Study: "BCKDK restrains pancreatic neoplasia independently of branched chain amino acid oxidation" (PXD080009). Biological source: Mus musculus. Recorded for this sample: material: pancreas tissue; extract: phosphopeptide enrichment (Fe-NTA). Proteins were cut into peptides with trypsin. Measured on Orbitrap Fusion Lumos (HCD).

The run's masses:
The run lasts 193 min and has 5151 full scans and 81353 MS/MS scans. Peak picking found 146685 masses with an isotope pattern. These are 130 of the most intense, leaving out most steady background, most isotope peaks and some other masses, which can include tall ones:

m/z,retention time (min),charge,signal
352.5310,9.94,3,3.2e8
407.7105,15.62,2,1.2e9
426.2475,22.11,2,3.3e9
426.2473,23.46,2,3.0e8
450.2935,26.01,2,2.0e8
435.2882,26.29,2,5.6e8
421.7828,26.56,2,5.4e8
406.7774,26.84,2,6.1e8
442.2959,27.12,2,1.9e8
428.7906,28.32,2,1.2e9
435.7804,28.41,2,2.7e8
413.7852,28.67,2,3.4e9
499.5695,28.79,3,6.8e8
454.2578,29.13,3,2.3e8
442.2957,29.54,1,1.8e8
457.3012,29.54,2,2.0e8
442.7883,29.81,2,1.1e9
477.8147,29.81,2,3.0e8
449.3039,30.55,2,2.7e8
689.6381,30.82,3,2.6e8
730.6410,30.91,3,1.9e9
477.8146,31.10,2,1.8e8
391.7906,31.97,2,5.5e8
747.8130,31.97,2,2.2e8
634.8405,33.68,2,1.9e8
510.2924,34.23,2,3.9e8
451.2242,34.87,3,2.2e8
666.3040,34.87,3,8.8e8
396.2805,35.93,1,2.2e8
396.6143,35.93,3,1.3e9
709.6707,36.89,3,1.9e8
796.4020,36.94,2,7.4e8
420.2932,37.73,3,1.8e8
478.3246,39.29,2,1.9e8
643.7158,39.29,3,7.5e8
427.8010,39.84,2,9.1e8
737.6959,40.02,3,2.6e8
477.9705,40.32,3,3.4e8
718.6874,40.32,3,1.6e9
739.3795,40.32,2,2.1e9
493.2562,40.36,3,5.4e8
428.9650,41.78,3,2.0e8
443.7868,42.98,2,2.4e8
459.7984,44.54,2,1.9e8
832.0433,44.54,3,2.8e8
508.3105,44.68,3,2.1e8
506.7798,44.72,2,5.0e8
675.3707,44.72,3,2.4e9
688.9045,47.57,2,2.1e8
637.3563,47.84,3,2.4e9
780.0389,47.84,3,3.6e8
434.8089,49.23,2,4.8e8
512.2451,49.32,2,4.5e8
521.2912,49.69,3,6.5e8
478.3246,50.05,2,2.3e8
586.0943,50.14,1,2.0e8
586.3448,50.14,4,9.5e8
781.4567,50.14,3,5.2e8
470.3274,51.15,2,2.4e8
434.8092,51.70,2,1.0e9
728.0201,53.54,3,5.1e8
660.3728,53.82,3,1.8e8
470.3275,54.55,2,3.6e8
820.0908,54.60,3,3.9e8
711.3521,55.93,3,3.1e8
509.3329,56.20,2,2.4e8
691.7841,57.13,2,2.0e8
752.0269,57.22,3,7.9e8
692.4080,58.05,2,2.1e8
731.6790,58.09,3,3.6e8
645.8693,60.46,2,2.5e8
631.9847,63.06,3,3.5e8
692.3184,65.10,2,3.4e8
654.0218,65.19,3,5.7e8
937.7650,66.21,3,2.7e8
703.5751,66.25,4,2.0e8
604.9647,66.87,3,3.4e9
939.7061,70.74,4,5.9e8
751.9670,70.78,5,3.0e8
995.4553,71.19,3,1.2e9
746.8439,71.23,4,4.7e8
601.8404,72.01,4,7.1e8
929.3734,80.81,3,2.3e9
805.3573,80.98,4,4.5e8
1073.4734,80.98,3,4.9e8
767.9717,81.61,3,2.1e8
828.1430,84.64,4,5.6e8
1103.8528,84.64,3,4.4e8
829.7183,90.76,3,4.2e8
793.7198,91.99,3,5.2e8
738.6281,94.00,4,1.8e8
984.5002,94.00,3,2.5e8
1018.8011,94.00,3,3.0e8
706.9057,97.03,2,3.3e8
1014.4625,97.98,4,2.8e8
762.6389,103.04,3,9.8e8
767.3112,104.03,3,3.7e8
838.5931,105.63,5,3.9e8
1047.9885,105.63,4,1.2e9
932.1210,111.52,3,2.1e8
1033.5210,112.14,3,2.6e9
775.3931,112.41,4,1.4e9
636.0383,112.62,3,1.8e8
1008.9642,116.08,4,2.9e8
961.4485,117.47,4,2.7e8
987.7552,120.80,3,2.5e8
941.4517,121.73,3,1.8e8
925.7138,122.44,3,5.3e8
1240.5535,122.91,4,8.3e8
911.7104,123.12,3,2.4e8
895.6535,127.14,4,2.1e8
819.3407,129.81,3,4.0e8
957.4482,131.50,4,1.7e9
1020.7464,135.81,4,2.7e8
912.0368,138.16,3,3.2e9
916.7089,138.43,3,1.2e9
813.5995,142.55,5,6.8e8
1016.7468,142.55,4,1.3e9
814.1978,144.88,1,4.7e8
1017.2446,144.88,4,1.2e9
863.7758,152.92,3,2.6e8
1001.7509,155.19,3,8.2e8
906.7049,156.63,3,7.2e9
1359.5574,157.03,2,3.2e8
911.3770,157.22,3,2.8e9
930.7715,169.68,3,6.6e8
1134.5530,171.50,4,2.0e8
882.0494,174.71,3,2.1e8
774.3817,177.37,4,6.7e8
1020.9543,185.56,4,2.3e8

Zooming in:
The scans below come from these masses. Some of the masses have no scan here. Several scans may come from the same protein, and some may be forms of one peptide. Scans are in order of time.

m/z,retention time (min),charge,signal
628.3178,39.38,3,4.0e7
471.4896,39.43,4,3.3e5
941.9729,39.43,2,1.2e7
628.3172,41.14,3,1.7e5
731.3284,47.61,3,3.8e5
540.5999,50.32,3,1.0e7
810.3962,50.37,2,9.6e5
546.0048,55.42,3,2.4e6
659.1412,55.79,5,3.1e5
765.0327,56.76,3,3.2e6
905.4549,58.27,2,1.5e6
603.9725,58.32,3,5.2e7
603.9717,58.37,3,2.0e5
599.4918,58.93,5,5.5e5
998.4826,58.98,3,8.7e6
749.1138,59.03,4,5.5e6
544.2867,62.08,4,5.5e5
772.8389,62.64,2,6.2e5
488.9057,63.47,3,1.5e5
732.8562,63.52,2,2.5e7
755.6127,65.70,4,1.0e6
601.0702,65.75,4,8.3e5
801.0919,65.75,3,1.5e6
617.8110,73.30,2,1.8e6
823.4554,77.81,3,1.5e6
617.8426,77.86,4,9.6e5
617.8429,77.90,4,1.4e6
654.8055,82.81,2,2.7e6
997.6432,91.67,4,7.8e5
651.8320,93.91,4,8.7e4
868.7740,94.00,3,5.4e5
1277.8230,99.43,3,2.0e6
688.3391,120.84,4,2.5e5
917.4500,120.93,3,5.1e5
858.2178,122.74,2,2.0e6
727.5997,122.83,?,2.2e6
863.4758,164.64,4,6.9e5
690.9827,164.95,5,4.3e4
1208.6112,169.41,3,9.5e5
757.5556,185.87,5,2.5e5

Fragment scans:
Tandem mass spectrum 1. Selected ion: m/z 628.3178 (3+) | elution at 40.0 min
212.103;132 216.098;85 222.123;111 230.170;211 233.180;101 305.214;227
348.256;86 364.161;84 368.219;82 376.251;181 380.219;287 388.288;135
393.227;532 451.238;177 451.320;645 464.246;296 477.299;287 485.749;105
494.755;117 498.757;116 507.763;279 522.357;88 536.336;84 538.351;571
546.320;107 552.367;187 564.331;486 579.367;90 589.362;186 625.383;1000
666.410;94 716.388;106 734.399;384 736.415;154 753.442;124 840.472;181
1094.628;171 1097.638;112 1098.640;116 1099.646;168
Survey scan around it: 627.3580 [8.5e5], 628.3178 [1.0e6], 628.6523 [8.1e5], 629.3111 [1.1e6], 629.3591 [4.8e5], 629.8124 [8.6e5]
Assignment: [+304.2071]-ATSTS[+79.9663]PNSQSSK[+304.2071]
Est. probability: 0.90
Also possible: [+304.2071]-ATST[+79.9663]SPNSQSSK[+304.2071] (confidence 0.05)
The fragments leave the site open.
Source protein: Protein PRRC2C (Prrc2c, Q3TLH4)
Annotation for the first candidate: 212.103 is int PN | 216.098 is int SQ | 305.214 is tag ion | 348.256 is a1 | 368.219 is y4-H2O++ | 376.251 is b1 | 451.320 is y1 | 477.299 is b2 | 536.336 is a3 | 538.351 is y2 | 546.320 is b3-H2O | 564.331 is b3 | 625.383 is y3 | 734.399 is b5-H3PO4 | 736.415 is y4-NH3 | 753.442 is y4 | 840.472 is y5

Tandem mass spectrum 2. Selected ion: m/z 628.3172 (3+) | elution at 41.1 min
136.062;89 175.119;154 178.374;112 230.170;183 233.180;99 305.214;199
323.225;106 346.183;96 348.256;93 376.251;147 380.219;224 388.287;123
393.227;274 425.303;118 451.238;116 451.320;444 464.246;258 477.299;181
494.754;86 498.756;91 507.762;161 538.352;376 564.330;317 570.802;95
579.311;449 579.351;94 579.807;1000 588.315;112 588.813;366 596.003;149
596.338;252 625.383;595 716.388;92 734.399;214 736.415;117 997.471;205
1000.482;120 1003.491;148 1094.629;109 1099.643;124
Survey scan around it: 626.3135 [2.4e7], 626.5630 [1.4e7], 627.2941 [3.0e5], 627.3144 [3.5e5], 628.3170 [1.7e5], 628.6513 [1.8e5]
The same precursor as scan 1. Shared peaks include scan 1's b1, b2, b3, y1, y2 and y3.
Assignment: [+304.2071]-ATSTS[+79.9663]PNSQSSK[+304.2071]
Est. probability: 0.80
Also possible: [+304.2071]-ATST[+79.9663]SPNSQSSK[+304.2071] (confidence 0.15)
The fragments leave the site open.
Source protein: Protein PRRC2C (Prrc2c, Q3TLH4)
Annotation for the first candidate: 305.214 is tag ion | 348.256 is a1 | 376.251 is b1 | 451.320 is y1 | 477.299 is b2 | 538.352 is y2 | 564.330 is b3 | 625.383 is y3 | 734.399 is b5-H3PO4 | 736.415 is y4-NH3

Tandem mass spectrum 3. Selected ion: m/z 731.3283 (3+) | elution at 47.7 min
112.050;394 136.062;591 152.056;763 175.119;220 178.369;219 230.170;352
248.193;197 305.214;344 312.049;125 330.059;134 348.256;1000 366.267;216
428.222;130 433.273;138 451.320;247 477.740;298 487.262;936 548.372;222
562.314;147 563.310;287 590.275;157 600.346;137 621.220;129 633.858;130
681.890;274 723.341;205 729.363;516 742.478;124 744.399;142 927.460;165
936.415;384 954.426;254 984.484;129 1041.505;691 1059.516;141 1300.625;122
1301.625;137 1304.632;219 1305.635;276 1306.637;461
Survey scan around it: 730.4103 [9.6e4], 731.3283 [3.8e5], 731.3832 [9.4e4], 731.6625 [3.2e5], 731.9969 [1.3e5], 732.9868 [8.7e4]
Assignment: [+304.2071]-GGGSC[+57.0215]SGSVGGGGS[+79.9663]GSLPSQR
Est. probability: 0.95
Also possible: [+304.2071]-GGGSC[+57.0215]SGSVGGGGSGS[+79.9663]LPSQR (confidence 0.05)
The fragments leave the site open.
Source protein: Protein CASC3 (Casc3, Q8K3W3)
Annotation for the first candidate: 175.119 is y1 | 305.214 is tag ion | 487.262 is y4 | 563.310 is b4 | 600.346 is y5 | 723.341 is b5 | 744.399 is y7 | 927.460 is y10-H3PO4 | 936.415 is b8-H2O | 954.426 is b8 | 984.484 is y11-H3PO4 | 1041.505 is y12-H3PO4

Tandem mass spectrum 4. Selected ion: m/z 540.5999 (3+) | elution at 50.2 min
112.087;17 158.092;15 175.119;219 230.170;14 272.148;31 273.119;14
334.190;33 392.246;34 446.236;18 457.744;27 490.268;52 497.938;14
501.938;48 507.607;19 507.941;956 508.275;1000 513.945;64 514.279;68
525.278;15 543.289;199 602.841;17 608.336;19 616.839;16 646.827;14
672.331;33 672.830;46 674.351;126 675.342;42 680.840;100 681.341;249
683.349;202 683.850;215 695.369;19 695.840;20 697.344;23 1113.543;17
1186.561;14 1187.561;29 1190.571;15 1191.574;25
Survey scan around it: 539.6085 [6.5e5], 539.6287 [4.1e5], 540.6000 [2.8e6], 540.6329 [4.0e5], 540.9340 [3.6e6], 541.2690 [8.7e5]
Assignment: [+304.2071]-SFS[+79.9663]SQRPGVDR
Est. probability: 0.90
Also possible: [+304.2071]-S[+79.9663]FSSQRPGVDR (confidence 0.05)
The fragments leave the site open.
Source protein: Protein PRRC2C (Prrc2c, Q3TLH4)
Annotation for the first candidate: 112.087 is immonium R-NH3 | 158.092 is y1-NH3 | 175.119 is y1 | 272.148 is y5++ | 273.119 is y2-NH3 | 392.246 is b1 | 446.236 is y4 | 457.744 is y8++ | 490.268 is b6-H3PO4++ | 507.941 is precursor-H3PO4+++ | 508.275 is precursor-H3PO4+++ isotope | 525.278 is y5-H2O | 543.289 is y5 | 608.336 is b3-H3PO4 | 616.839 is b9-H3PO4++ | 674.351 is b10-H3PO4++ | 695.369 is b4-H3PO4

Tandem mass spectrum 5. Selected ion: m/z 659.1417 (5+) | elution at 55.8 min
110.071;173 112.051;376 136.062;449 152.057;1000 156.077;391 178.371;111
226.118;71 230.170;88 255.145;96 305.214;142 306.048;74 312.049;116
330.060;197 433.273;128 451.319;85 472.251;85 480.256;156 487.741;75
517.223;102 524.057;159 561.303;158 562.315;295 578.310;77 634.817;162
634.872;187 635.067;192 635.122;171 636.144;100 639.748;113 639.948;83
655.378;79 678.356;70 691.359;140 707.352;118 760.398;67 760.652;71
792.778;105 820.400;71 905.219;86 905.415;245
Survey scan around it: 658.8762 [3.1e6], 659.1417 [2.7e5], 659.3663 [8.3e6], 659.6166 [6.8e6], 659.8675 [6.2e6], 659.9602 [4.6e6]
Assignment: [+304.2071]-ESGEES[+79.9663]PPK[+304.2071]K[+304.2071]PGEQTHTPQVH
Est. probability: 0.55
Also possible: [+304.2071]-ESGEESPPK[+304.2071]K[+304.2071]PGEQTHT[+79.9663]PQVH (confidence 0.30); something unlisted (confidence 0.15)
The fragments leave the site open.
Source protein: Specifically androgen-regulated gene protein (Sarg, Q8BI29)
Annotation for the first candidate: 110.071 is immonium H | 156.077 is y1 | 255.145 is y2 | 305.214 is tag ion | 480.256 is y4 | 578.310 is b3 | 707.352 is b4 | 905.415 is b6-H3PO4

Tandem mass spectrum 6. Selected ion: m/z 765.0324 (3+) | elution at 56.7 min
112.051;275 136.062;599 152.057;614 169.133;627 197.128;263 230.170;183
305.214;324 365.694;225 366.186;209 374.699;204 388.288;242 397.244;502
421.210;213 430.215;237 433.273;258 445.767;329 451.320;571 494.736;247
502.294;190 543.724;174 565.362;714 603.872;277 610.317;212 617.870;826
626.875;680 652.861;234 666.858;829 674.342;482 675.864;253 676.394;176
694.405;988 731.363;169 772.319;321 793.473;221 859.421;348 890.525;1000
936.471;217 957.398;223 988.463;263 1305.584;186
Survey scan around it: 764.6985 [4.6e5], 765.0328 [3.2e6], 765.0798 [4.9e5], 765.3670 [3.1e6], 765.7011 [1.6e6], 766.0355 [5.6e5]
Assignment: [+304.2071]-QS[+79.9663]GDGQESTEPVENK[+304.2071]
Est. probability: 0.99
Source protein: Protein CASC3 (Casc3, Q8K3W3)
Annotation: 169.133 is int PV-CO | 197.128 is int PV | 305.214 is tag ion | 397.244 is y4++ | 433.273 is b1 | 445.767 is y5++ | 451.320 is y1 | 502.294 is b2-H3PO4 | 565.362 is y2 | 674.342 is b4-H3PO4 | 676.394 is y3-H2O | 694.405 is y3 | 731.363 is b5-H3PO4 | 772.319 is b4 | 793.473 is y4 | 859.421 is b6-H3PO4 | 890.525 is y5 | 957.398 is b6 | 988.463 is b7-H3PO4 | 1305.584 is b10-H3PO4

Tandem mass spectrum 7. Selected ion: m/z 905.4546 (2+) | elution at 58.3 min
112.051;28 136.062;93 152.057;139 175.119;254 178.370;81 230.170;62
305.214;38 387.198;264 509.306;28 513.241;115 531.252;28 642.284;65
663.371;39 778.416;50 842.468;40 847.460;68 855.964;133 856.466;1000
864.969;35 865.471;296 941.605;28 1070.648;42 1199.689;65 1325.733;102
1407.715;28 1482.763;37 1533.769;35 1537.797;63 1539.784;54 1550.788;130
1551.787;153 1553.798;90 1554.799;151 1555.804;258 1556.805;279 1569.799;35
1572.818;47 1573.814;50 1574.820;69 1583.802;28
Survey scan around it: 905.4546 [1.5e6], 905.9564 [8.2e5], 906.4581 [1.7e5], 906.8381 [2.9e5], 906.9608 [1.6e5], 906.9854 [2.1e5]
Assignment: [+304.2071]-GFK[+304.2071]EEGS[+79.9663]PDR
Est. probability: 0.99
Source protein: Golgin subfamily A member 3 (Golga3, P55937)
Annotation: 175.119 is y1 | 305.214 is tag ion | 387.198 is y3 | 509.306 is b2 | 513.241 is y5-H3PO4 | 642.284 is y6-H3PO4 | 663.371 is b7-H3PO4++ | 856.466 is precursor-H3PO4++ | 941.605 is b3 | 1070.648 is b4 | 1199.689 is b5 | 1325.733 is b7-H3PO4

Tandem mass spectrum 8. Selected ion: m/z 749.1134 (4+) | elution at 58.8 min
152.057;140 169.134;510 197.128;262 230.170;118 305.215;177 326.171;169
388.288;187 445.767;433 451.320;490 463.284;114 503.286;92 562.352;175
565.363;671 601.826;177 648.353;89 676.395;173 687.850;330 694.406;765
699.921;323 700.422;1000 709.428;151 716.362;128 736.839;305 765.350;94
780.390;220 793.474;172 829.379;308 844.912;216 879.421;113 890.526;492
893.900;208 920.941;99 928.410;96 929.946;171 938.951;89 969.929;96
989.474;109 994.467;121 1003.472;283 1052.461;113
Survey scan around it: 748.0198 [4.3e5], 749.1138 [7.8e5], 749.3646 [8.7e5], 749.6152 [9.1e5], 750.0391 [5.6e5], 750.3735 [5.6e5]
Compared with scan 6, this peptide measures about 700.35 Da heavier. Shared peaks include that scan's y1, y2, y3, y4, y5 and y5++.
Assignment: [+304.2071]-GTVTGERQS[+79.9663]GDGQESTEPVENK[+304.2071]
Est. probability: 0.85
Also possible: [+304.2071]-GTVT[+79.9663]GERQSGDGQESTEPVENK[+304.2071] (confidence 0.10)
The fragments leave the site open.
Source protein: Protein CASC3 (Casc3, Q8K3W3)
Annotation for the first candidate: 169.134 is int PV-CO | 197.128 is int PV | 305.215 is tag ion | 326.171 is int EPV | 445.767 is y5++ | 451.320 is y1 | 463.284 is b2 | 503.286 is b7++ | 562.352 is b3 | 565.363 is y2 | 601.826 is b9-H3PO4++ | 676.395 is y3-H2O | 687.850 is b11-H3PO4++ | 694.406 is y3 | 716.362 is b12-H3PO4++ | 736.839 is b11++ | 765.350 is b12++ | 780.390 is b13-H3PO4++ | 793.474 is y4 | 829.379 is b13++ | 844.912 is b14-H3PO4++ | 890.526 is y5 | 893.900 is b14++ | 928.410 is b15-H2O++ | 938.951 is b16-H3PO4++ | 1003.472 is b17-H3PO4++ | 1052.461 is b17++

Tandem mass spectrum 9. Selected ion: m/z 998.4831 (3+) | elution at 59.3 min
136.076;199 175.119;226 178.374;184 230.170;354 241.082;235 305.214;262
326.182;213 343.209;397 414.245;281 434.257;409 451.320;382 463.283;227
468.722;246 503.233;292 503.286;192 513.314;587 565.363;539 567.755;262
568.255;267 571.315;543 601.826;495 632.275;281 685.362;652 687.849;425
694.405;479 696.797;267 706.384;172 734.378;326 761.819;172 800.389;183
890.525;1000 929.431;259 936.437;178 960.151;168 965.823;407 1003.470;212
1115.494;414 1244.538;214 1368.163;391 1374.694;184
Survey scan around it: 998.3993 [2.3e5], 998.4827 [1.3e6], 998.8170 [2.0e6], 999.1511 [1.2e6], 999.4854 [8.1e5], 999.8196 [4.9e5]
The same neutral mass as scan 8, in a different charge state. A modification may sit on another residue here, which would move the fragments between the two sites. The peaks in common include that scan's b2, y1, y2, y3 and y5.
Assignment: [+304.2071]-GTVT[+79.9663]GERQSGDGQESTEPVENK[+304.2071]
Est. probability: 0.75
Also possible: [+304.2071]-GTVTGERQS[+79.9663]GDGQESTEPVENK[+304.2071] (confidence 0.10); something unlisted (confidence 0.15)
The fragments leave the site open.
Source protein: Protein CASC3 (Casc3, Q8K3W3)
Annotation for the first candidate: 305.214 is tag ion | 451.320 is y1 | 463.283 is b2 | 565.363 is y2 | 601.826 is b9-H3PO4++ | 687.849 is b11-H3PO4++ | 694.405 is y3 | 800.389 is b5 | 890.525 is y5 | 929.431 is b6 | 965.823 is precursor-H3PO4+++ | 1003.470 is b17-H3PO4++ | 1374.694 is b11-H3PO4

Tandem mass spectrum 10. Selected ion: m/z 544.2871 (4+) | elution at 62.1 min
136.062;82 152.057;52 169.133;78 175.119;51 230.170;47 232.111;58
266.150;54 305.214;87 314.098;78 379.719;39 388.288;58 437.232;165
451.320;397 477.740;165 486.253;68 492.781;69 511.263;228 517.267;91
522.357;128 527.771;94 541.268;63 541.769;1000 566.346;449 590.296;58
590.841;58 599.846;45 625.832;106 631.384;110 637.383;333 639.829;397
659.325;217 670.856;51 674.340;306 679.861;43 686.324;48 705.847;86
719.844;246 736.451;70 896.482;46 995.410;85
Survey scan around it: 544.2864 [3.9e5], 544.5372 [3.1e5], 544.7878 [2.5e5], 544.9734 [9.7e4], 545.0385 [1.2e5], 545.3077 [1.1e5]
Assignment: [+304.2071]-TRS[+79.9663]PQQPVC[+57.0215]VADK[+304.2071]
Est. probability: 0.70
Also possible: [+304.2071]-T[+79.9663]RSPQQPVC[+57.0215]VADK[+304.2071] (confidence 0.25)
The fragments leave the site open.
Source protein: Ribosomal RNA processing protein 36 homolog (Rrp36, Q3UFY0)
Annotation for the first candidate: 305.214 is tag ion | 451.320 is y1 | 477.740 is b5++ | 492.781 is b6-H3PO4++ | 541.769 is b6++ | 566.346 is y2 | 590.296 is b7++ | 590.841 is b8-H3PO4++ | 631.384 is b3-H3PO4 | 637.383 is y3 | 639.829 is b8++ | 670.856 is b9-H3PO4++ | 719.844 is b9++ | 736.451 is y4 | 896.482 is y5

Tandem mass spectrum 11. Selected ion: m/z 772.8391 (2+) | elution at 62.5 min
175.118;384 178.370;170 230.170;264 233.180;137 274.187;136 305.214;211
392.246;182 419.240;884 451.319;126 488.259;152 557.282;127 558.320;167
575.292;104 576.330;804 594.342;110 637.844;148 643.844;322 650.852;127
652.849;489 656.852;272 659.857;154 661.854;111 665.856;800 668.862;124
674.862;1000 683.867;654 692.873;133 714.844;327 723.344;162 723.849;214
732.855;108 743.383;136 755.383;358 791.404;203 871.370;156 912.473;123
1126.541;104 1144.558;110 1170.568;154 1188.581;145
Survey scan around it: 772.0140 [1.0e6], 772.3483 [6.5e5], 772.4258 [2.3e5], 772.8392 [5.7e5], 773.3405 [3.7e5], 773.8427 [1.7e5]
Assignment: [+304.2071]-STT[+79.9663]PTSS[+79.9663]PFR
Est. probability: 0.60
Also possible: [+304.2071]-STTPT[+79.9663]SS[+79.9663]PFR (confidence 0.20); [+304.2071]-ST[+79.9663]TPTSS[+79.9663]PFR (confidence 0.10)
The fragments leave the site open.
Source protein: Protein PRRC2C (Prrc2c, Q3TLH4)
Annotation for the first candidate: 175.118 is y1 | 305.214 is tag ion | 392.246 is b1 | 419.240 is y3 | 488.259 is y4-H3PO4 | 575.292 is y5-H3PO4 | 576.330 is b3-H3PO4 | 723.849 is precursor-H3PO4++ | 871.370 is y7

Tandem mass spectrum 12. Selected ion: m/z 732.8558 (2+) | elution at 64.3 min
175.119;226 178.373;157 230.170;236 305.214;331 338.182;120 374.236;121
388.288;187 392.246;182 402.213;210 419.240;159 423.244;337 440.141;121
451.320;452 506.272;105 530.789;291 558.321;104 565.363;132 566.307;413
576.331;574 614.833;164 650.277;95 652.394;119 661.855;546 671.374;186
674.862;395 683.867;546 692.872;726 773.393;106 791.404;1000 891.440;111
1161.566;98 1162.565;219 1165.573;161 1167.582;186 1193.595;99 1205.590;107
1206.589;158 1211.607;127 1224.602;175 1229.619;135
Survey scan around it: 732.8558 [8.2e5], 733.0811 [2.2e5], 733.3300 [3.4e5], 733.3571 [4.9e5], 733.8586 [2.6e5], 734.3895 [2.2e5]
Assignment: [+304.2071]-STT[+79.9663]PTSSPFR
Est. probability: 0.85
Also possible: [+304.2071]-ST[+79.9663]TPTSSPFR (confidence 0.10)
The fragments leave the site open.
Source protein: Protein PRRC2C (Prrc2c, Q3TLH4)
Annotation for the first candidate: 175.119 is y1 | 305.214 is tag ion | 392.246 is b1 | 402.213 is y3-NH3 | 419.240 is y3 | 506.272 is y4 | 576.331 is b3-H3PO4 | 683.867 is precursor-H3PO4++ | 773.393 is y7-H2O | 791.404 is y7

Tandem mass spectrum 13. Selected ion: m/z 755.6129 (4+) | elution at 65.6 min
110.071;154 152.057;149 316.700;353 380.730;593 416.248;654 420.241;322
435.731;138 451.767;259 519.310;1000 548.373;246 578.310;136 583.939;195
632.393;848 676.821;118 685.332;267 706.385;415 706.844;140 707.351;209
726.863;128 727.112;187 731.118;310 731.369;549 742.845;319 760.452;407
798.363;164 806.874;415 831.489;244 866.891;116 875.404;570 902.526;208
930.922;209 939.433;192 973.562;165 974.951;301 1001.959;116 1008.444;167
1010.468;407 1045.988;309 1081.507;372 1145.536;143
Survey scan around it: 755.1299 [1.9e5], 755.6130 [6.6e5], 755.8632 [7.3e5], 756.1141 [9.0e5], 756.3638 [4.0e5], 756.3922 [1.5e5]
Assignment: [+304.2071]-DVLQAAAAQHQDQNQEANGEVRS[+79.9663]R
Est. probability: 0.99
Source protein: Golgin subfamily A member 3 (Golga3, P55937)
Annotation: 110.071 is immonium H | 420.241 is b1 | 435.731 is y8-H3PO4++ | 519.310 is b2 | 632.393 is b3 | 685.332 is y12-H3PO4++ | 731.118 is precursor-H3PO4++++ | 731.369 is precursor-H3PO4++++ isotope | 742.845 is y13-H3PO4++ | 760.452 is b4 | 806.874 is y14-H3PO4++ | 831.489 is b5 | 875.404 is y15-H3PO4++ | 902.526 is b6 | 939.433 is y16-H3PO4++ | 973.562 is b7 | 974.951 is y17-H3PO4++ | 1010.468 is y18-H3PO4++ | 1045.988 is y19-H3PO4++ | 1081.507 is y20-H3PO4++ | 1145.536 is y21-H3PO4++

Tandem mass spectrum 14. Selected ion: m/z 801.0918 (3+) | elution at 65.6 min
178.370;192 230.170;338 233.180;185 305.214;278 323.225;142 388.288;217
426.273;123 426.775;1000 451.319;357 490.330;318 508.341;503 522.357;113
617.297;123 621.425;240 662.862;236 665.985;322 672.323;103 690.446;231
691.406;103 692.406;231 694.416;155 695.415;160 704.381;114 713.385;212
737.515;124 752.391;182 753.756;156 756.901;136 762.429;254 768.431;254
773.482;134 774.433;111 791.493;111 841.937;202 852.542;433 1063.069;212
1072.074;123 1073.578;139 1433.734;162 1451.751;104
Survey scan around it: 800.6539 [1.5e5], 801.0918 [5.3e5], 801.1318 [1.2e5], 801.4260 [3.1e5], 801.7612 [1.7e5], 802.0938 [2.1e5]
Assignment: [+304.2071]-K[+304.2071]DPSC[+57.0215]QTSTS[+79.9663]LGK[+304.2071]
Est. probability: 0.98
Source protein: Specifically androgen-regulated gene protein (Sarg, Q8BI29)
Annotation: 305.214 is tag ion | 426.775 is b2++ | 451.319 is y1 | 490.330 is y2-H2O | 508.341 is y2 | 621.425 is y3 | 662.862 is b6++ | 690.446 is y4-H3PO4 | 704.381 is b7-H2O++ | 713.385 is b7++ | 737.515 is b1 | 756.901 is b8++ | 768.431 is precursor-H3PO4+++ | 791.493 is y5-H3PO4 | 841.937 is b10-H3PO4++ | 852.542 is b2 | 1451.751 is y11-H3PO4

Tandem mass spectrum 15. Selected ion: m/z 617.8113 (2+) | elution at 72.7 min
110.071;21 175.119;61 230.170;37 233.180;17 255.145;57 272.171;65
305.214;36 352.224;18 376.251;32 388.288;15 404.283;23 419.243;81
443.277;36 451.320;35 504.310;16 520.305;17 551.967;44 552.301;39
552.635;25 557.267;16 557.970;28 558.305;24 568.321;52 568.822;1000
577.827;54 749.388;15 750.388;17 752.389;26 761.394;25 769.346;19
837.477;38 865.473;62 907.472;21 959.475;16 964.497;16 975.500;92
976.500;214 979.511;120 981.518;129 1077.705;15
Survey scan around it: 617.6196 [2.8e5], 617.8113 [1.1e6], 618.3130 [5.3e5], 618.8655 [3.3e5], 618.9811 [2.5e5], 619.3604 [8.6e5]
Assignment: [+304.2071]-AGSYS[+79.9663]LPR
Est. probability: 0.98
Source protein: Specifically androgen-regulated gene protein (Sarg, Q8BI29)
Annotation: 175.119 is y1 | 255.145 is y2-NH3 | 272.171 is y2 | 305.214 is tag ion | 376.251 is b1 | 520.305 is b3 | 568.822 is precursor-H3PO4++ | 752.389 is b5-H3PO4 | 761.394 is y7-H3PO4 | 865.473 is b6-H3PO4

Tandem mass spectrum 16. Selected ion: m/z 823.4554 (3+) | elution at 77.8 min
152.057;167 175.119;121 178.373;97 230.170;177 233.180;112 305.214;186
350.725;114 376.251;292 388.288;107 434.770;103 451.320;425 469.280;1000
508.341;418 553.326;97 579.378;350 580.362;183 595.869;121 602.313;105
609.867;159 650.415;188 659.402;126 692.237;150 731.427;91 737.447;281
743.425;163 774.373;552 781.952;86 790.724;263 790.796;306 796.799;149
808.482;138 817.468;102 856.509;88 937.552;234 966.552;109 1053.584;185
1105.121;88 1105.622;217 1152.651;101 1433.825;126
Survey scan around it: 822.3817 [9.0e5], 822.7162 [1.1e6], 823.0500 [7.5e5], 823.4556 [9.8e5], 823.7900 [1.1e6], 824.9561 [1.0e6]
Assignment: [+304.2071]-APARPAS[+79.9663]PALVSGTASAAGK[+304.2071]
Est. probability: 0.99
Source protein: Specifically androgen-regulated gene protein (Sarg, Q8BI29)
Annotation: 305.214 is tag ion | 350.725 is b4++ | 376.251 is b1 | 434.770 is b6++ | 451.320 is y1 | 469.280 is b7-H3PO4++ | 508.341 is y2 | 553.326 is b9-H3PO4++ | 579.378 is y3 | 602.313 is b9++ | 609.867 is b10-H3PO4++ | 650.415 is y4 | 659.402 is b11-H3PO4++ | 731.427 is b13-H3PO4++ | 737.447 is y5 | 781.952 is b14-H3PO4++ | 790.796 is precursor-H3PO4+++ | 808.482 is y6 | 817.468 is b15-H3PO4++ | 937.552 is b7-H3PO4 | 966.552 is y8 | 1053.584 is y9 | 1152.651 is y10 | 1433.825 is y13

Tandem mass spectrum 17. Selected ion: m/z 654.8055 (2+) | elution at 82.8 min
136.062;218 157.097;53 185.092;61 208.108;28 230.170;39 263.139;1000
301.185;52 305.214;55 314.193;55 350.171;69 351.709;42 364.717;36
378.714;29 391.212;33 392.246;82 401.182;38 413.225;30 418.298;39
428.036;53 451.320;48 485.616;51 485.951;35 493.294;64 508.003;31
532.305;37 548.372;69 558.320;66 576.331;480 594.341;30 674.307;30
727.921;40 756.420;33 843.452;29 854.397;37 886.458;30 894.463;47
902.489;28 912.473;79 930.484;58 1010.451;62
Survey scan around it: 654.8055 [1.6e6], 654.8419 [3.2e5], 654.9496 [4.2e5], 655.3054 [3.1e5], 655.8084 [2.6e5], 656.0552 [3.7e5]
Compared with scan 12, the neutral mass is about 156.10 Da lighter. Shared peaks include that scan's b1. Shifted by that mass: scan 12's y3 to 263.139 (y2 here), y4 to 350.171 (y3 here).
Assignment: [+304.2071]-STT[+79.9663]PTSSPF
Est. probability: 0.80
Also possible: [+304.2071]-STTPT[+79.9663]SSPF (confidence 0.05); [+304.2071]-STTPTSS[+79.9663]PF (confidence 0.05); [+304.2071]-STTPTS[+79.9663]SPF (confidence 0.05)
The fragments leave the site open.
Source protein: Protein PRRC2C (Prrc2c, Q3TLH4)
Annotation for the first candidate: 157.097 is int SP-CO | 185.092 is int SP | 263.139 is y2 | 305.214 is tag ion | 350.171 is y3 | 392.246 is b1 | 493.294 is b2 | 576.331 is b3-H3PO4 | 674.307 is b3 | 854.397 is b5-H2O

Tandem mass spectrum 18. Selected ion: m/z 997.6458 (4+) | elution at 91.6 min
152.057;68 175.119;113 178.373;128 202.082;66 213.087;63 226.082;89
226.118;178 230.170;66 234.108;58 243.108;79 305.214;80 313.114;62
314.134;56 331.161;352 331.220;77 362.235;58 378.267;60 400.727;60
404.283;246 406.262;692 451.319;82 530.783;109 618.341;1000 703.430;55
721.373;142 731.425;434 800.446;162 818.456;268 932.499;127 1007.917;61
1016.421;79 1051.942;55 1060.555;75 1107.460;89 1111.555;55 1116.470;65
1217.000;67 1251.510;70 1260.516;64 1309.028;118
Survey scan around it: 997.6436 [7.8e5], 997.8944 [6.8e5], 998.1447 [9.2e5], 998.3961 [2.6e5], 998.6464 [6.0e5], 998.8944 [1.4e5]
Assignment: [+304.2071]-TPDLSNQNS[+79.9663]SDQANEEWETAS[+79.9663]ES[+79.9663]SDFNERR
Est. probability: 0.05
Also possible: [+304.2071]-TPDLSNQNS[+79.9663]SDQANEEWETAS[+79.9663]ESS[+79.9663]DFNERR (confidence 0.05); [+304.2071]-TPDLSNQNS[+79.9663]S[+79.9663]DQANEEWETASES[+79.9663]SDFNERR (confidence 0.05); [+304.2071]-TPDLSNQNS[+79.9663]S[+79.9663]DQANEEWETAS[+79.9663]ESSDFNERR (confidence 0.05); something unlisted (confidence 0.80)
The fragments leave the site open.
Source protein: Protein PRRC2C (Prrc2c, Q3TLH4), if the peptide is right
Annotation for the first candidate: 175.119 is y1 | 202.082 is int SN | 213.087 is int PD | 243.108 is int NQ | 305.214 is tag ion | 331.220 is y2 | 378.267 is a1 | 406.262 is b1 | 618.341 is b3 | 703.430 is a4 | 721.373 is y5 | 731.425 is b4 | 800.446 is b5-H2O | 818.456 is b5 | 932.499 is b6 | 1060.555 is b7

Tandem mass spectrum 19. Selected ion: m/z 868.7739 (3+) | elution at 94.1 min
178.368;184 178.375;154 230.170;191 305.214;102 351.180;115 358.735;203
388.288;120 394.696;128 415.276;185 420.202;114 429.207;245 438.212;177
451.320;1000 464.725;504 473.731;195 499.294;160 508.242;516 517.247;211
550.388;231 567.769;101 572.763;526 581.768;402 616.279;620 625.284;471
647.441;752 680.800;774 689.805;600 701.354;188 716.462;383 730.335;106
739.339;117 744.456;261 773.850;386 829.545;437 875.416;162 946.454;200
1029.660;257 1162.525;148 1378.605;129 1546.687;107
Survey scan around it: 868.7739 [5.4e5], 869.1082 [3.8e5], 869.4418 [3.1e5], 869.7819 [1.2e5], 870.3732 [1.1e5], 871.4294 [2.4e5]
Assignment: [+304.2071]-GHSDSSASESEVSLLS[+79.9663]PVK[+304.2071]
Est. probability: 0.99
Source protein: Serine/threonine-protein phosphatase 4 regulatory subunit 2 (Ppp4r2, Q0VGB7)
Annotation: 305.214 is tag ion | 351.180 is b4++ | 358.735 is y4-H3PO4++ | 394.696 is b5++ | 415.276 is y5-H3PO4++ | 429.207 is b6-H2O++ | 438.212 is b6++ | 451.320 is y1 | 464.725 is b7-H2O++ | 473.731 is b7++ | 499.294 is b2 | 508.242 is b8-H2O++ | 517.247 is b8++ | 550.388 is y2 | 572.763 is b9-H2O++ | 581.768 is b9++ | 616.279 is b10-H2O++ | 625.284 is b10++ | 647.441 is y3 | 680.800 is b11-H2O++ | 689.805 is b11++ | 701.354 is b4 | 716.462 is y4-H3PO4 | 730.335 is b12-H2O++ | 739.339 is b12++ | 773.850 is b13-H2O++ | 829.545 is y5-H3PO4 | 875.416 is b6 | 946.454 is b7 | 1029.660 is y7-H3PO4 | 1162.525 is b9 | 1378.605 is b11 | 1546.687 is b13-H2O

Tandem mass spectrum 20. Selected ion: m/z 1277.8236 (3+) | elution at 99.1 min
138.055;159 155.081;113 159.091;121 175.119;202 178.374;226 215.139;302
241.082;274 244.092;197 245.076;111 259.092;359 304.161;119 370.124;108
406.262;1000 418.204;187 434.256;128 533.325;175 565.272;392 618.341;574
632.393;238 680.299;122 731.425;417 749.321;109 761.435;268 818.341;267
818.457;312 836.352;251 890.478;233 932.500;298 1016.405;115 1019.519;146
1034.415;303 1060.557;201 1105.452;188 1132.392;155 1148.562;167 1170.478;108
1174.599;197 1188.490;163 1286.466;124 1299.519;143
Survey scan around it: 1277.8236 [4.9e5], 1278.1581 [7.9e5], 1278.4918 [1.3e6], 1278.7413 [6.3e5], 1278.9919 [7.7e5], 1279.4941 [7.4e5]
Assignment: [+304.2071]-TPDLSNQNSSDQANEEWET[+79.9663]AS[+79.9663]ESS[+79.9663]DFNER
Est. probability: 0.35
Also possible: [+304.2071]-TPDLSNQNSS[+79.9663]DQANEEWETASES[+79.9663]S[+79.9663]DFNER (confidence 0.15); [+304.2071]-TPDLSNQNS[+79.9663]SDQANEEWETASES[+79.9663]S[+79.9663]DFNER (confidence 0.10); [+304.2071]-TPDLSNQNSS[+79.9663]DQANEEWETAS[+79.9663]ESS[+79.9663]DFNER (confidence 0.10); something unlisted (confidence 0.30)
The fragments leave the site open.
Source protein: Protein PRRC2C (Prrc2c, Q3TLH4), if the peptide is right
Annotation for the first candidate: 159.091 is immonium W | 175.119 is y1 | 241.082 is int EE-H2O | 244.092 is int DQ | 259.092 is int EE | 304.161 is y2 | 406.262 is b1 | 418.204 is y3 | 565.272 is y4 | 618.341 is b3 | 680.299 is y5 | 731.425 is b4 | 749.321 is y6-H3PO4 | 818.457 is b5 | 836.352 is y7-H3PO4 | 932.500 is b6 | 1060.557 is b7 | 1132.392 is y9-H3PO4 | 1174.599 is b8

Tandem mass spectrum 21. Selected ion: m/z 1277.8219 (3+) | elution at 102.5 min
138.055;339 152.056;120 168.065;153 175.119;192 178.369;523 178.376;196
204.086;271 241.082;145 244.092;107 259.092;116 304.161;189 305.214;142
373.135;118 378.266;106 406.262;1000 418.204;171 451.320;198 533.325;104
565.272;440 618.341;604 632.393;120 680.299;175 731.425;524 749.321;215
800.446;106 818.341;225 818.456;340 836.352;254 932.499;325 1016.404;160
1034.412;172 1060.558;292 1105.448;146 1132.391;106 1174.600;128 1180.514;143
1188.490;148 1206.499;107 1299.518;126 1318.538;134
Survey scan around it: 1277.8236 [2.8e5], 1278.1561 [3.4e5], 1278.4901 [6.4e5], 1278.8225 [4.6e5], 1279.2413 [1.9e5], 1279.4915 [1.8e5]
Assignment: [+304.2071]-TPDLSNQNSSDQANEEWET[+79.9663]AS[+79.9663]ESS[+79.9663]DFNER
Est. probability: 0.30
Also possible: [+304.2071]-TPDLSNQNS[+79.9663]S[+79.9663]DQANEEWETASESS[+79.9663]DFNER (confidence 0.20); [+304.2071]-TPDLSNQNSS[+79.9663]DQANEEWETAS[+79.9663]ESS[+79.9663]DFNER (confidence 0.10); [+304.2071]-TPDLSNQNSS[+79.9663]DQANEEWETASES[+79.9663]S[+79.9663]DFNER (confidence 0.10); something unlisted (confidence 0.30)
The fragments leave the site open.
Source protein: Protein PRRC2C (Prrc2c, Q3TLH4), if the peptide is right
Annotation for the first candidate: 175.119 is y1 | 241.082 is int EE-H2O | 244.092 is int DQ | 259.092 is int EE | 304.161 is y2 | 305.214 is tag ion | 373.135 is int NEE | 378.266 is a1 | 406.262 is b1 | 418.204 is y3 | 565.272 is y4 | 618.341 is b3 | 680.299 is y5 | 731.425 is b4 | 749.321 is y6-H3PO4 | 800.446 is b5-H2O | 818.456 is b5 | 836.352 is y7-H3PO4 | 932.499 is b6 | 1060.558 is b7 | 1132.391 is y9-H3PO4 | 1174.600 is b8

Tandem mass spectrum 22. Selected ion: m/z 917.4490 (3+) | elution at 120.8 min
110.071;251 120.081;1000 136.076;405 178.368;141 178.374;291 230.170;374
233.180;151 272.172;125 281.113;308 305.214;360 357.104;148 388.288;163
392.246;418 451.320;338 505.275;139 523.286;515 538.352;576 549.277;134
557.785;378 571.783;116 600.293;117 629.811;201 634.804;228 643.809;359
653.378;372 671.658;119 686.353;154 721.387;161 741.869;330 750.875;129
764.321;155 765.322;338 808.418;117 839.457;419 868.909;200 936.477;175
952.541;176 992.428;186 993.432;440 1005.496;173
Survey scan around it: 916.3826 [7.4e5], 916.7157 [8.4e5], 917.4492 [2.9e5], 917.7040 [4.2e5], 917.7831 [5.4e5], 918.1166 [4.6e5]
Assignment: [+304.2071]-SMPTSQS[+79.9663]HGSLTAELWDSK[+304.2071]
Est. probability: 0.98
Source protein: Protein PRRC2C (Prrc2c, Q3TLH4)
Annotation: 110.071 is immonium H | 305.214 is tag ion | 392.246 is b1 | 451.320 is y1 | 505.275 is b2-H2O | 523.286 is b2 | 538.352 is y2 | 571.783 is b8-H3PO4++ | 600.293 is b9-H3PO4++ | 643.809 is b10-H3PO4++ | 653.378 is y3 | 721.387 is b4 | 750.875 is b12-H3PO4++ | 808.418 is b5 | 839.457 is y4 | 936.477 is b6 | 952.541 is y5 | 1005.496 is b7-H3PO4

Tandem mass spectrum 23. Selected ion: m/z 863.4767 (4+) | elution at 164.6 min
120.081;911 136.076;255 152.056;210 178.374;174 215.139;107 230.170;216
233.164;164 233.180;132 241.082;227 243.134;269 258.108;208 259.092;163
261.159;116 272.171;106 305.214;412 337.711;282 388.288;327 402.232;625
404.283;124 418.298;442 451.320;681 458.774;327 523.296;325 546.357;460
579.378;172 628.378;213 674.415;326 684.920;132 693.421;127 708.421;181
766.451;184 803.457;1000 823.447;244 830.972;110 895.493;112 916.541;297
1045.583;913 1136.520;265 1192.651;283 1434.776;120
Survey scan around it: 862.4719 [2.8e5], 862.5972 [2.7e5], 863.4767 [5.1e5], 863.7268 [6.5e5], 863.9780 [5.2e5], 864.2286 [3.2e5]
Assignment: [+304.2071]-LQQELEFLEVQEEYIK[+304.2071]DEQK[+304.2071]
Est. probability: 0.99
Source protein: 26S proteasome regulatory subunit 6B (Psmc4, P54775)
Annotation: 120.081 is immonium F | 136.076 is immonium Y | 215.139 is int EL-CO | 233.164 is int FL-CO | 241.082 is int EE-H2O | 243.134 is int EL | 258.108 is int QE | 259.092 is int EE | 261.159 is int FL | 305.214 is tag ion | 418.298 is b1 | 451.320 is y1 | 546.357 is b2 | 579.378 is y2 | 628.378 is y5++ | 674.415 is b3 | 684.920 is y6++ | 708.421 is y3 | 766.451 is y7++ | 803.457 is b4 | 823.447 is y4 | 830.972 is y8++ | 895.493 is y9++ | 916.541 is b5 | 1045.583 is b6 | 1192.651 is b7 | 1434.776 is b9

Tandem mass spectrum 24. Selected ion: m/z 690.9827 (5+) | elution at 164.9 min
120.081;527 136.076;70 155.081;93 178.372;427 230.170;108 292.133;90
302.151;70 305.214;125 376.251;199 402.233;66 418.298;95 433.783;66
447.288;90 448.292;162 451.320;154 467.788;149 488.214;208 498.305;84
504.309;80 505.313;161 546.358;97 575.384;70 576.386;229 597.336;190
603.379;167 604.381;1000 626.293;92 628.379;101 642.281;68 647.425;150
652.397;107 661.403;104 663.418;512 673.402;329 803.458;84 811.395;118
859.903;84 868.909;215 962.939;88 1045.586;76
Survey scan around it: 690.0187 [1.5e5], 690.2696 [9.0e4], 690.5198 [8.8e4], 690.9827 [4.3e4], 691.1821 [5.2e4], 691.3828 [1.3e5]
Same neutral mass as scan 23, in a different charge state and at about the same time. The peaks in common include that scan's b1, b2, b4, b6, y1 and y5++.
Assignment: [+304.2071]-LQQELEFLEVQEEYIK[+304.2071]DEQK[+304.2071]
Est. probability: 0.90
Source protein: 26S proteasome regulatory subunit 6B (Psmc4, P54775)
Annotation: 120.081 is immonium F | 136.076 is immonium Y | 305.214 is tag ion | 418.298 is b1 | 451.320 is y1 | 546.358 is b2 | 597.336 is y9+++ | 628.379 is y5++ | 803.458 is b4 | 1045.586 is b6

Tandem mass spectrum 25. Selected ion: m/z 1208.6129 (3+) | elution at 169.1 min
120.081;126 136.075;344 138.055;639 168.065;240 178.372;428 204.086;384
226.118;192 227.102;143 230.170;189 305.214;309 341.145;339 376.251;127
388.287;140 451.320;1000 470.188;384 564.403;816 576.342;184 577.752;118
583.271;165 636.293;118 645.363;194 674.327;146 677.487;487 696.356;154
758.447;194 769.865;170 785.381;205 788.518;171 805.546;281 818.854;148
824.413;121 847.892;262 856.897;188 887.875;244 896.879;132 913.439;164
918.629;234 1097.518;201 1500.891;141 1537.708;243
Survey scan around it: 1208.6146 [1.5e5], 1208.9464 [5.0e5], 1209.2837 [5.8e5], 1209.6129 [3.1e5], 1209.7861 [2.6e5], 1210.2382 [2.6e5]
Assignment: [+304.2071]-RDS[+79.9663]IC[+57.0215]SSVSMESSLAEPQDELLQILK[+304.2071]
Est. probability: 0.40
Also possible: [+304.2071]-RDSIC[+57.0215]SSVS[+79.9663]MESSLAEPQDELLQILK[+304.2071] (confidence 0.20); [+304.2071]-RDSIC[+57.0215]SS[+79.9663]VSMESSLAEPQDELLQILK[+304.2071] (confidence 0.10); [+304.2071]-RDSIC[+57.0215]S[+79.9663]SVSMESSLAEPQDELLQILK[+304.2071] (confidence 0.10)
The fragments leave the site open.
Source protein: Golgin subfamily A member 3 (Golga3, P55937)
Annotation for the first candidate: 226.118 is int PQ | 227.102 is int EP | 305.214 is tag ion | 341.145 is int PQD | 451.320 is y1 | 470.188 is int EPQD | 564.403 is y2 | 576.342 is b2 | 583.271 is int PQDEL | 636.293 is b8-H2O++ | 645.363 is b3-H3PO4 | 677.487 is y3 | 696.356 is int PQDELL | 758.447 is b4-H3PO4 | 769.865 is b11-H3PO4++ | 788.518 is y4-NH3 | 805.546 is y4 | 818.854 is b11++ | 856.897 is b13-H3PO4++ | 896.879 is b13-H2O++ | 913.439 is b14-H3PO4++ | 918.629 is y5 | 1500.891 is y10

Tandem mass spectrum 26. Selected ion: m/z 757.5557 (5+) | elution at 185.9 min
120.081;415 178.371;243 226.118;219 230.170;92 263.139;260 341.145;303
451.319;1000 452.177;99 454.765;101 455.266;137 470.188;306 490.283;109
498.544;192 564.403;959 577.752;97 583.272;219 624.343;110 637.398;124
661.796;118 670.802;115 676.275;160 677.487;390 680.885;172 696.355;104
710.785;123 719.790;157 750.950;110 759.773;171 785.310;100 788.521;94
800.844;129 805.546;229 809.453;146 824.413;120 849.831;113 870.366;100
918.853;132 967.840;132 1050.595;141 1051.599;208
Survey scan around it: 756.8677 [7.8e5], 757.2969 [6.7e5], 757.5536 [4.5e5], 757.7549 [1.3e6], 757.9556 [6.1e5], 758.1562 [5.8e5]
Assignment: [+304.2071]-RDS[+79.9663]IC[+57.0215]S[+79.9663]S[+79.9663]VSMESSLAEPQDELLQILK[+304.2071]
Est. probability: 0.65
Also possible: [+304.2071]-RDSIC[+57.0215]S[+79.9663]S[+79.9663]VS[+79.9663]MESSLAEPQDELLQILK[+304.2071] (confidence 0.10); [+304.2071]-RDS[+79.9663]IC[+57.0215]SS[+79.9663]VS[+79.9663]MESSLAEPQDELLQILK[+304.2071] (confidence 0.05); [+304.2071]-RDS[+79.9663]IC[+57.0215]S[+79.9663]SVS[+79.9663]MESSLAEPQDELLQILK[+304.2071] (confidence 0.05)
The fragments leave the site open.
Source protein: Golgin subfamily A member 3 (Golga3, P55937)
Annotation for the first candidate: 226.118 is int PQ | 341.145 is int PQD | 451.319 is y1 | 470.188 is int EPQD | 564.403 is y2 | 583.272 is int PQDEL | 676.275 is b8-H3PO4++ | 677.487 is y3 | 696.355 is int PQDELL | 719.790 is b9-H3PO4++ | 750.950 is y10++ | 759.773 is b9-H2O++ | 785.310 is b10-H3PO4++ | 788.521 is y4-NH3 | 805.546 is y4 | 849.831 is b11-H3PO4++

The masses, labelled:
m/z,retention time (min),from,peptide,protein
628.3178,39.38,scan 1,[+304.2071]-ATSTS[+79.9663]PNSQSSK[+304.2071] (site uncertain),Prrc2c
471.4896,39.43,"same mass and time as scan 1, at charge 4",[+304.2071]-ATSTS[+79.9663]PNSQSSK[+304.2071] (site uncertain),Prrc2c
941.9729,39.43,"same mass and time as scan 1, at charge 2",[+304.2071]-ATSTS[+79.9663]PNSQSSK[+304.2071] (site uncertain),Prrc2c
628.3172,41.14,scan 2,[+304.2071]-ATSTS[+79.9663]PNSQSSK[+304.2071] (site uncertain),Prrc2c
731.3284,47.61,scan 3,[+304.2071]-GGGSC[+57.0215]SGSVGGGGS[+79.9663]GSLPSQR (site uncertain),Casc3
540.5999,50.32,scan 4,[+304.2071]-SFS[+79.9663]SQRPGVDR (site uncertain),Prrc2c
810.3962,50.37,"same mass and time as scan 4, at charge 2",[+304.2071]-SFS[+79.9663]SQRPGVDR (site uncertain),Prrc2c
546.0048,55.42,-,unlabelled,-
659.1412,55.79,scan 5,[+304.2071]-ESGEES[+79.9663]PPK[+304.2071]K[+304.2071]PGEQTHTPQVH (site uncertain),Sarg
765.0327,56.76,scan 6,[+304.2071]-QS[+79.9663]GDGQESTEPVENK[+304.2071],Casc3
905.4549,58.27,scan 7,[+304.2071]-GFK[+304.2071]EEGS[+79.9663]PDR,Golga3
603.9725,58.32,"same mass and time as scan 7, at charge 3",[+304.2071]-GFK[+304.2071]EEGS[+79.9663]PDR,Golga3
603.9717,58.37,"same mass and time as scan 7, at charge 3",[+304.2071]-GFK[+304.2071]EEGS[+79.9663]PDR,Golga3
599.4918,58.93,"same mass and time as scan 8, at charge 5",[+304.2071]-GTVTGERQS[+79.9663]GDGQESTEPVENK[+304.2071] (site uncertain),Casc3
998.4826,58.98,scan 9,[+304.2071]-GTVT[+79.9663]GERQSGDGQESTEPVENK[+304.2071] (site uncertain),Casc3
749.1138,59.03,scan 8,[+304.2071]-GTVTGERQS[+79.9663]GDGQESTEPVENK[+304.2071] (site uncertain),Casc3
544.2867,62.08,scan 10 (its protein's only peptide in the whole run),[+304.2071]-TRS[+79.9663]PQQPVC[+57.0215]VADK[+304.2071] (site uncertain),Rrp36 (rests on one peptide)
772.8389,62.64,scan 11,[+304.2071]-STT[+79.9663]PTSS[+79.9663]PFR (site uncertain),Prrc2c
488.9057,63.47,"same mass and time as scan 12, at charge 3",[+304.2071]-STT[+79.9663]PTSSPFR (site uncertain),Prrc2c
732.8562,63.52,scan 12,[+304.2071]-STT[+79.9663]PTSSPFR (site uncertain),Prrc2c
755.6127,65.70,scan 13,[+304.2071]-DVLQAAAAQHQDQNQEANGEVRS[+79.9663]R,Golga3
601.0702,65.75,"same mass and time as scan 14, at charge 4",[+304.2071]-K[+304.2071]DPSC[+57.0215]QTSTS[+79.9663]LGK[+304.2071],Sarg
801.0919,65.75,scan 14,[+304.2071]-K[+304.2071]DPSC[+57.0215]QTSTS[+79.9663]LGK[+304.2071],Sarg
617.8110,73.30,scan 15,[+304.2071]-AGSYS[+79.9663]LPR,Sarg
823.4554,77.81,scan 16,[+304.2071]-APARPAS[+79.9663]PALVSGTASAAGK[+304.2071],Sarg
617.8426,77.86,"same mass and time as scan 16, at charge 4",[+304.2071]-APARPAS[+79.9663]PALVSGTASAAGK[+304.2071],Sarg
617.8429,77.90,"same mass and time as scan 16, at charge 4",[+304.2071]-APARPAS[+79.9663]PALVSGTASAAGK[+304.2071],Sarg
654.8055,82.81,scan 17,[+304.2071]-STT[+79.9663]PTSSPF (site uncertain),Prrc2c
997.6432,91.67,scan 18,[+304.2071]-TPDLSNQNS[+79.9663]SDQANEEWETAS[+79.9663]ES[+79.9663]SDFNERR (only a guess),"Prrc2c, if the peptide is right"
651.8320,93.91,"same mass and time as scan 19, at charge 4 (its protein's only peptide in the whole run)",[+304.2071]-GHSDSSASESEVSLLS[+79.9663]PVK[+304.2071],Ppp4r2 (rests on one peptide)
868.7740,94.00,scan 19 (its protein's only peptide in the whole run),[+304.2071]-GHSDSSASESEVSLLS[+79.9663]PVK[+304.2071],Ppp4r2 (rests on one peptide)
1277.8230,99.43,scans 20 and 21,[+304.2071]-TPDLSNQNSSDQANEEWET[+79.9663]AS[+79.9663]ESS[+79.9663]DFNER (only a guess),"Prrc2c, if the peptide is right"
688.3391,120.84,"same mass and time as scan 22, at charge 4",[+304.2071]-SMPTSQS[+79.9663]HGSLTAELWDSK[+304.2071],Prrc2c
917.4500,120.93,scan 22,[+304.2071]-SMPTSQS[+79.9663]HGSLTAELWDSK[+304.2071],Prrc2c
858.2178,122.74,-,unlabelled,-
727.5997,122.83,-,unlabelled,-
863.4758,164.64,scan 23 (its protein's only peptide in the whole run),[+304.2071]-LQQELEFLEVQEEYIK[+304.2071]DEQK[+304.2071],Psmc4 (rests on one peptide)
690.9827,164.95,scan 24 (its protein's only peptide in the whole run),[+304.2071]-LQQELEFLEVQEEYIK[+304.2071]DEQK[+304.2071],Psmc4 (rests on one peptide)
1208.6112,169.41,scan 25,[+304.2071]-RDS[+79.9663]IC[+57.0215]SSVSMESSLAEPQDELLQILK[+304.2071] (site uncertain),Golga3
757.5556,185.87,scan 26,[+304.2071]-RDS[+79.9663]IC[+57.0215]S[+79.9663]S[+79.9663]VSMESSLAEPQDELLQILK[+304.2071] (site uncertain),Golga3

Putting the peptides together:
- Scans 1, 2, 4, 11, 12, 17 and 22: 5 peptides of Protein PRRC2C (Prrc2c, Q3TLH4). These scans cover residues 1514-1524, 1929-1947 and 2632-2653 of its 2846 residues. Scans 18, 20 and 21 may belong here too.
- Scans 3, 6, 8 and 9: 3 peptides of Protein CASC3 (Casc3, Q8K3W3). These scans cover residues 31-51 and 137-158 of its 698 residues.
- Scans 5, 14, 15 and 16: 4 peptides of Specifically androgen-regulated gene protein (Sarg, Q8BI29). These scans cover residues 128-135, 212-232, 391-410 and 504-516 of its 606 residues.
- Scans 7, 13, 25 and 26: 3 peptides of Golgin subfamily A member 3 (Golga3, P55937). These scans cover residues 54-63 and 359-408 of its 1487 residues.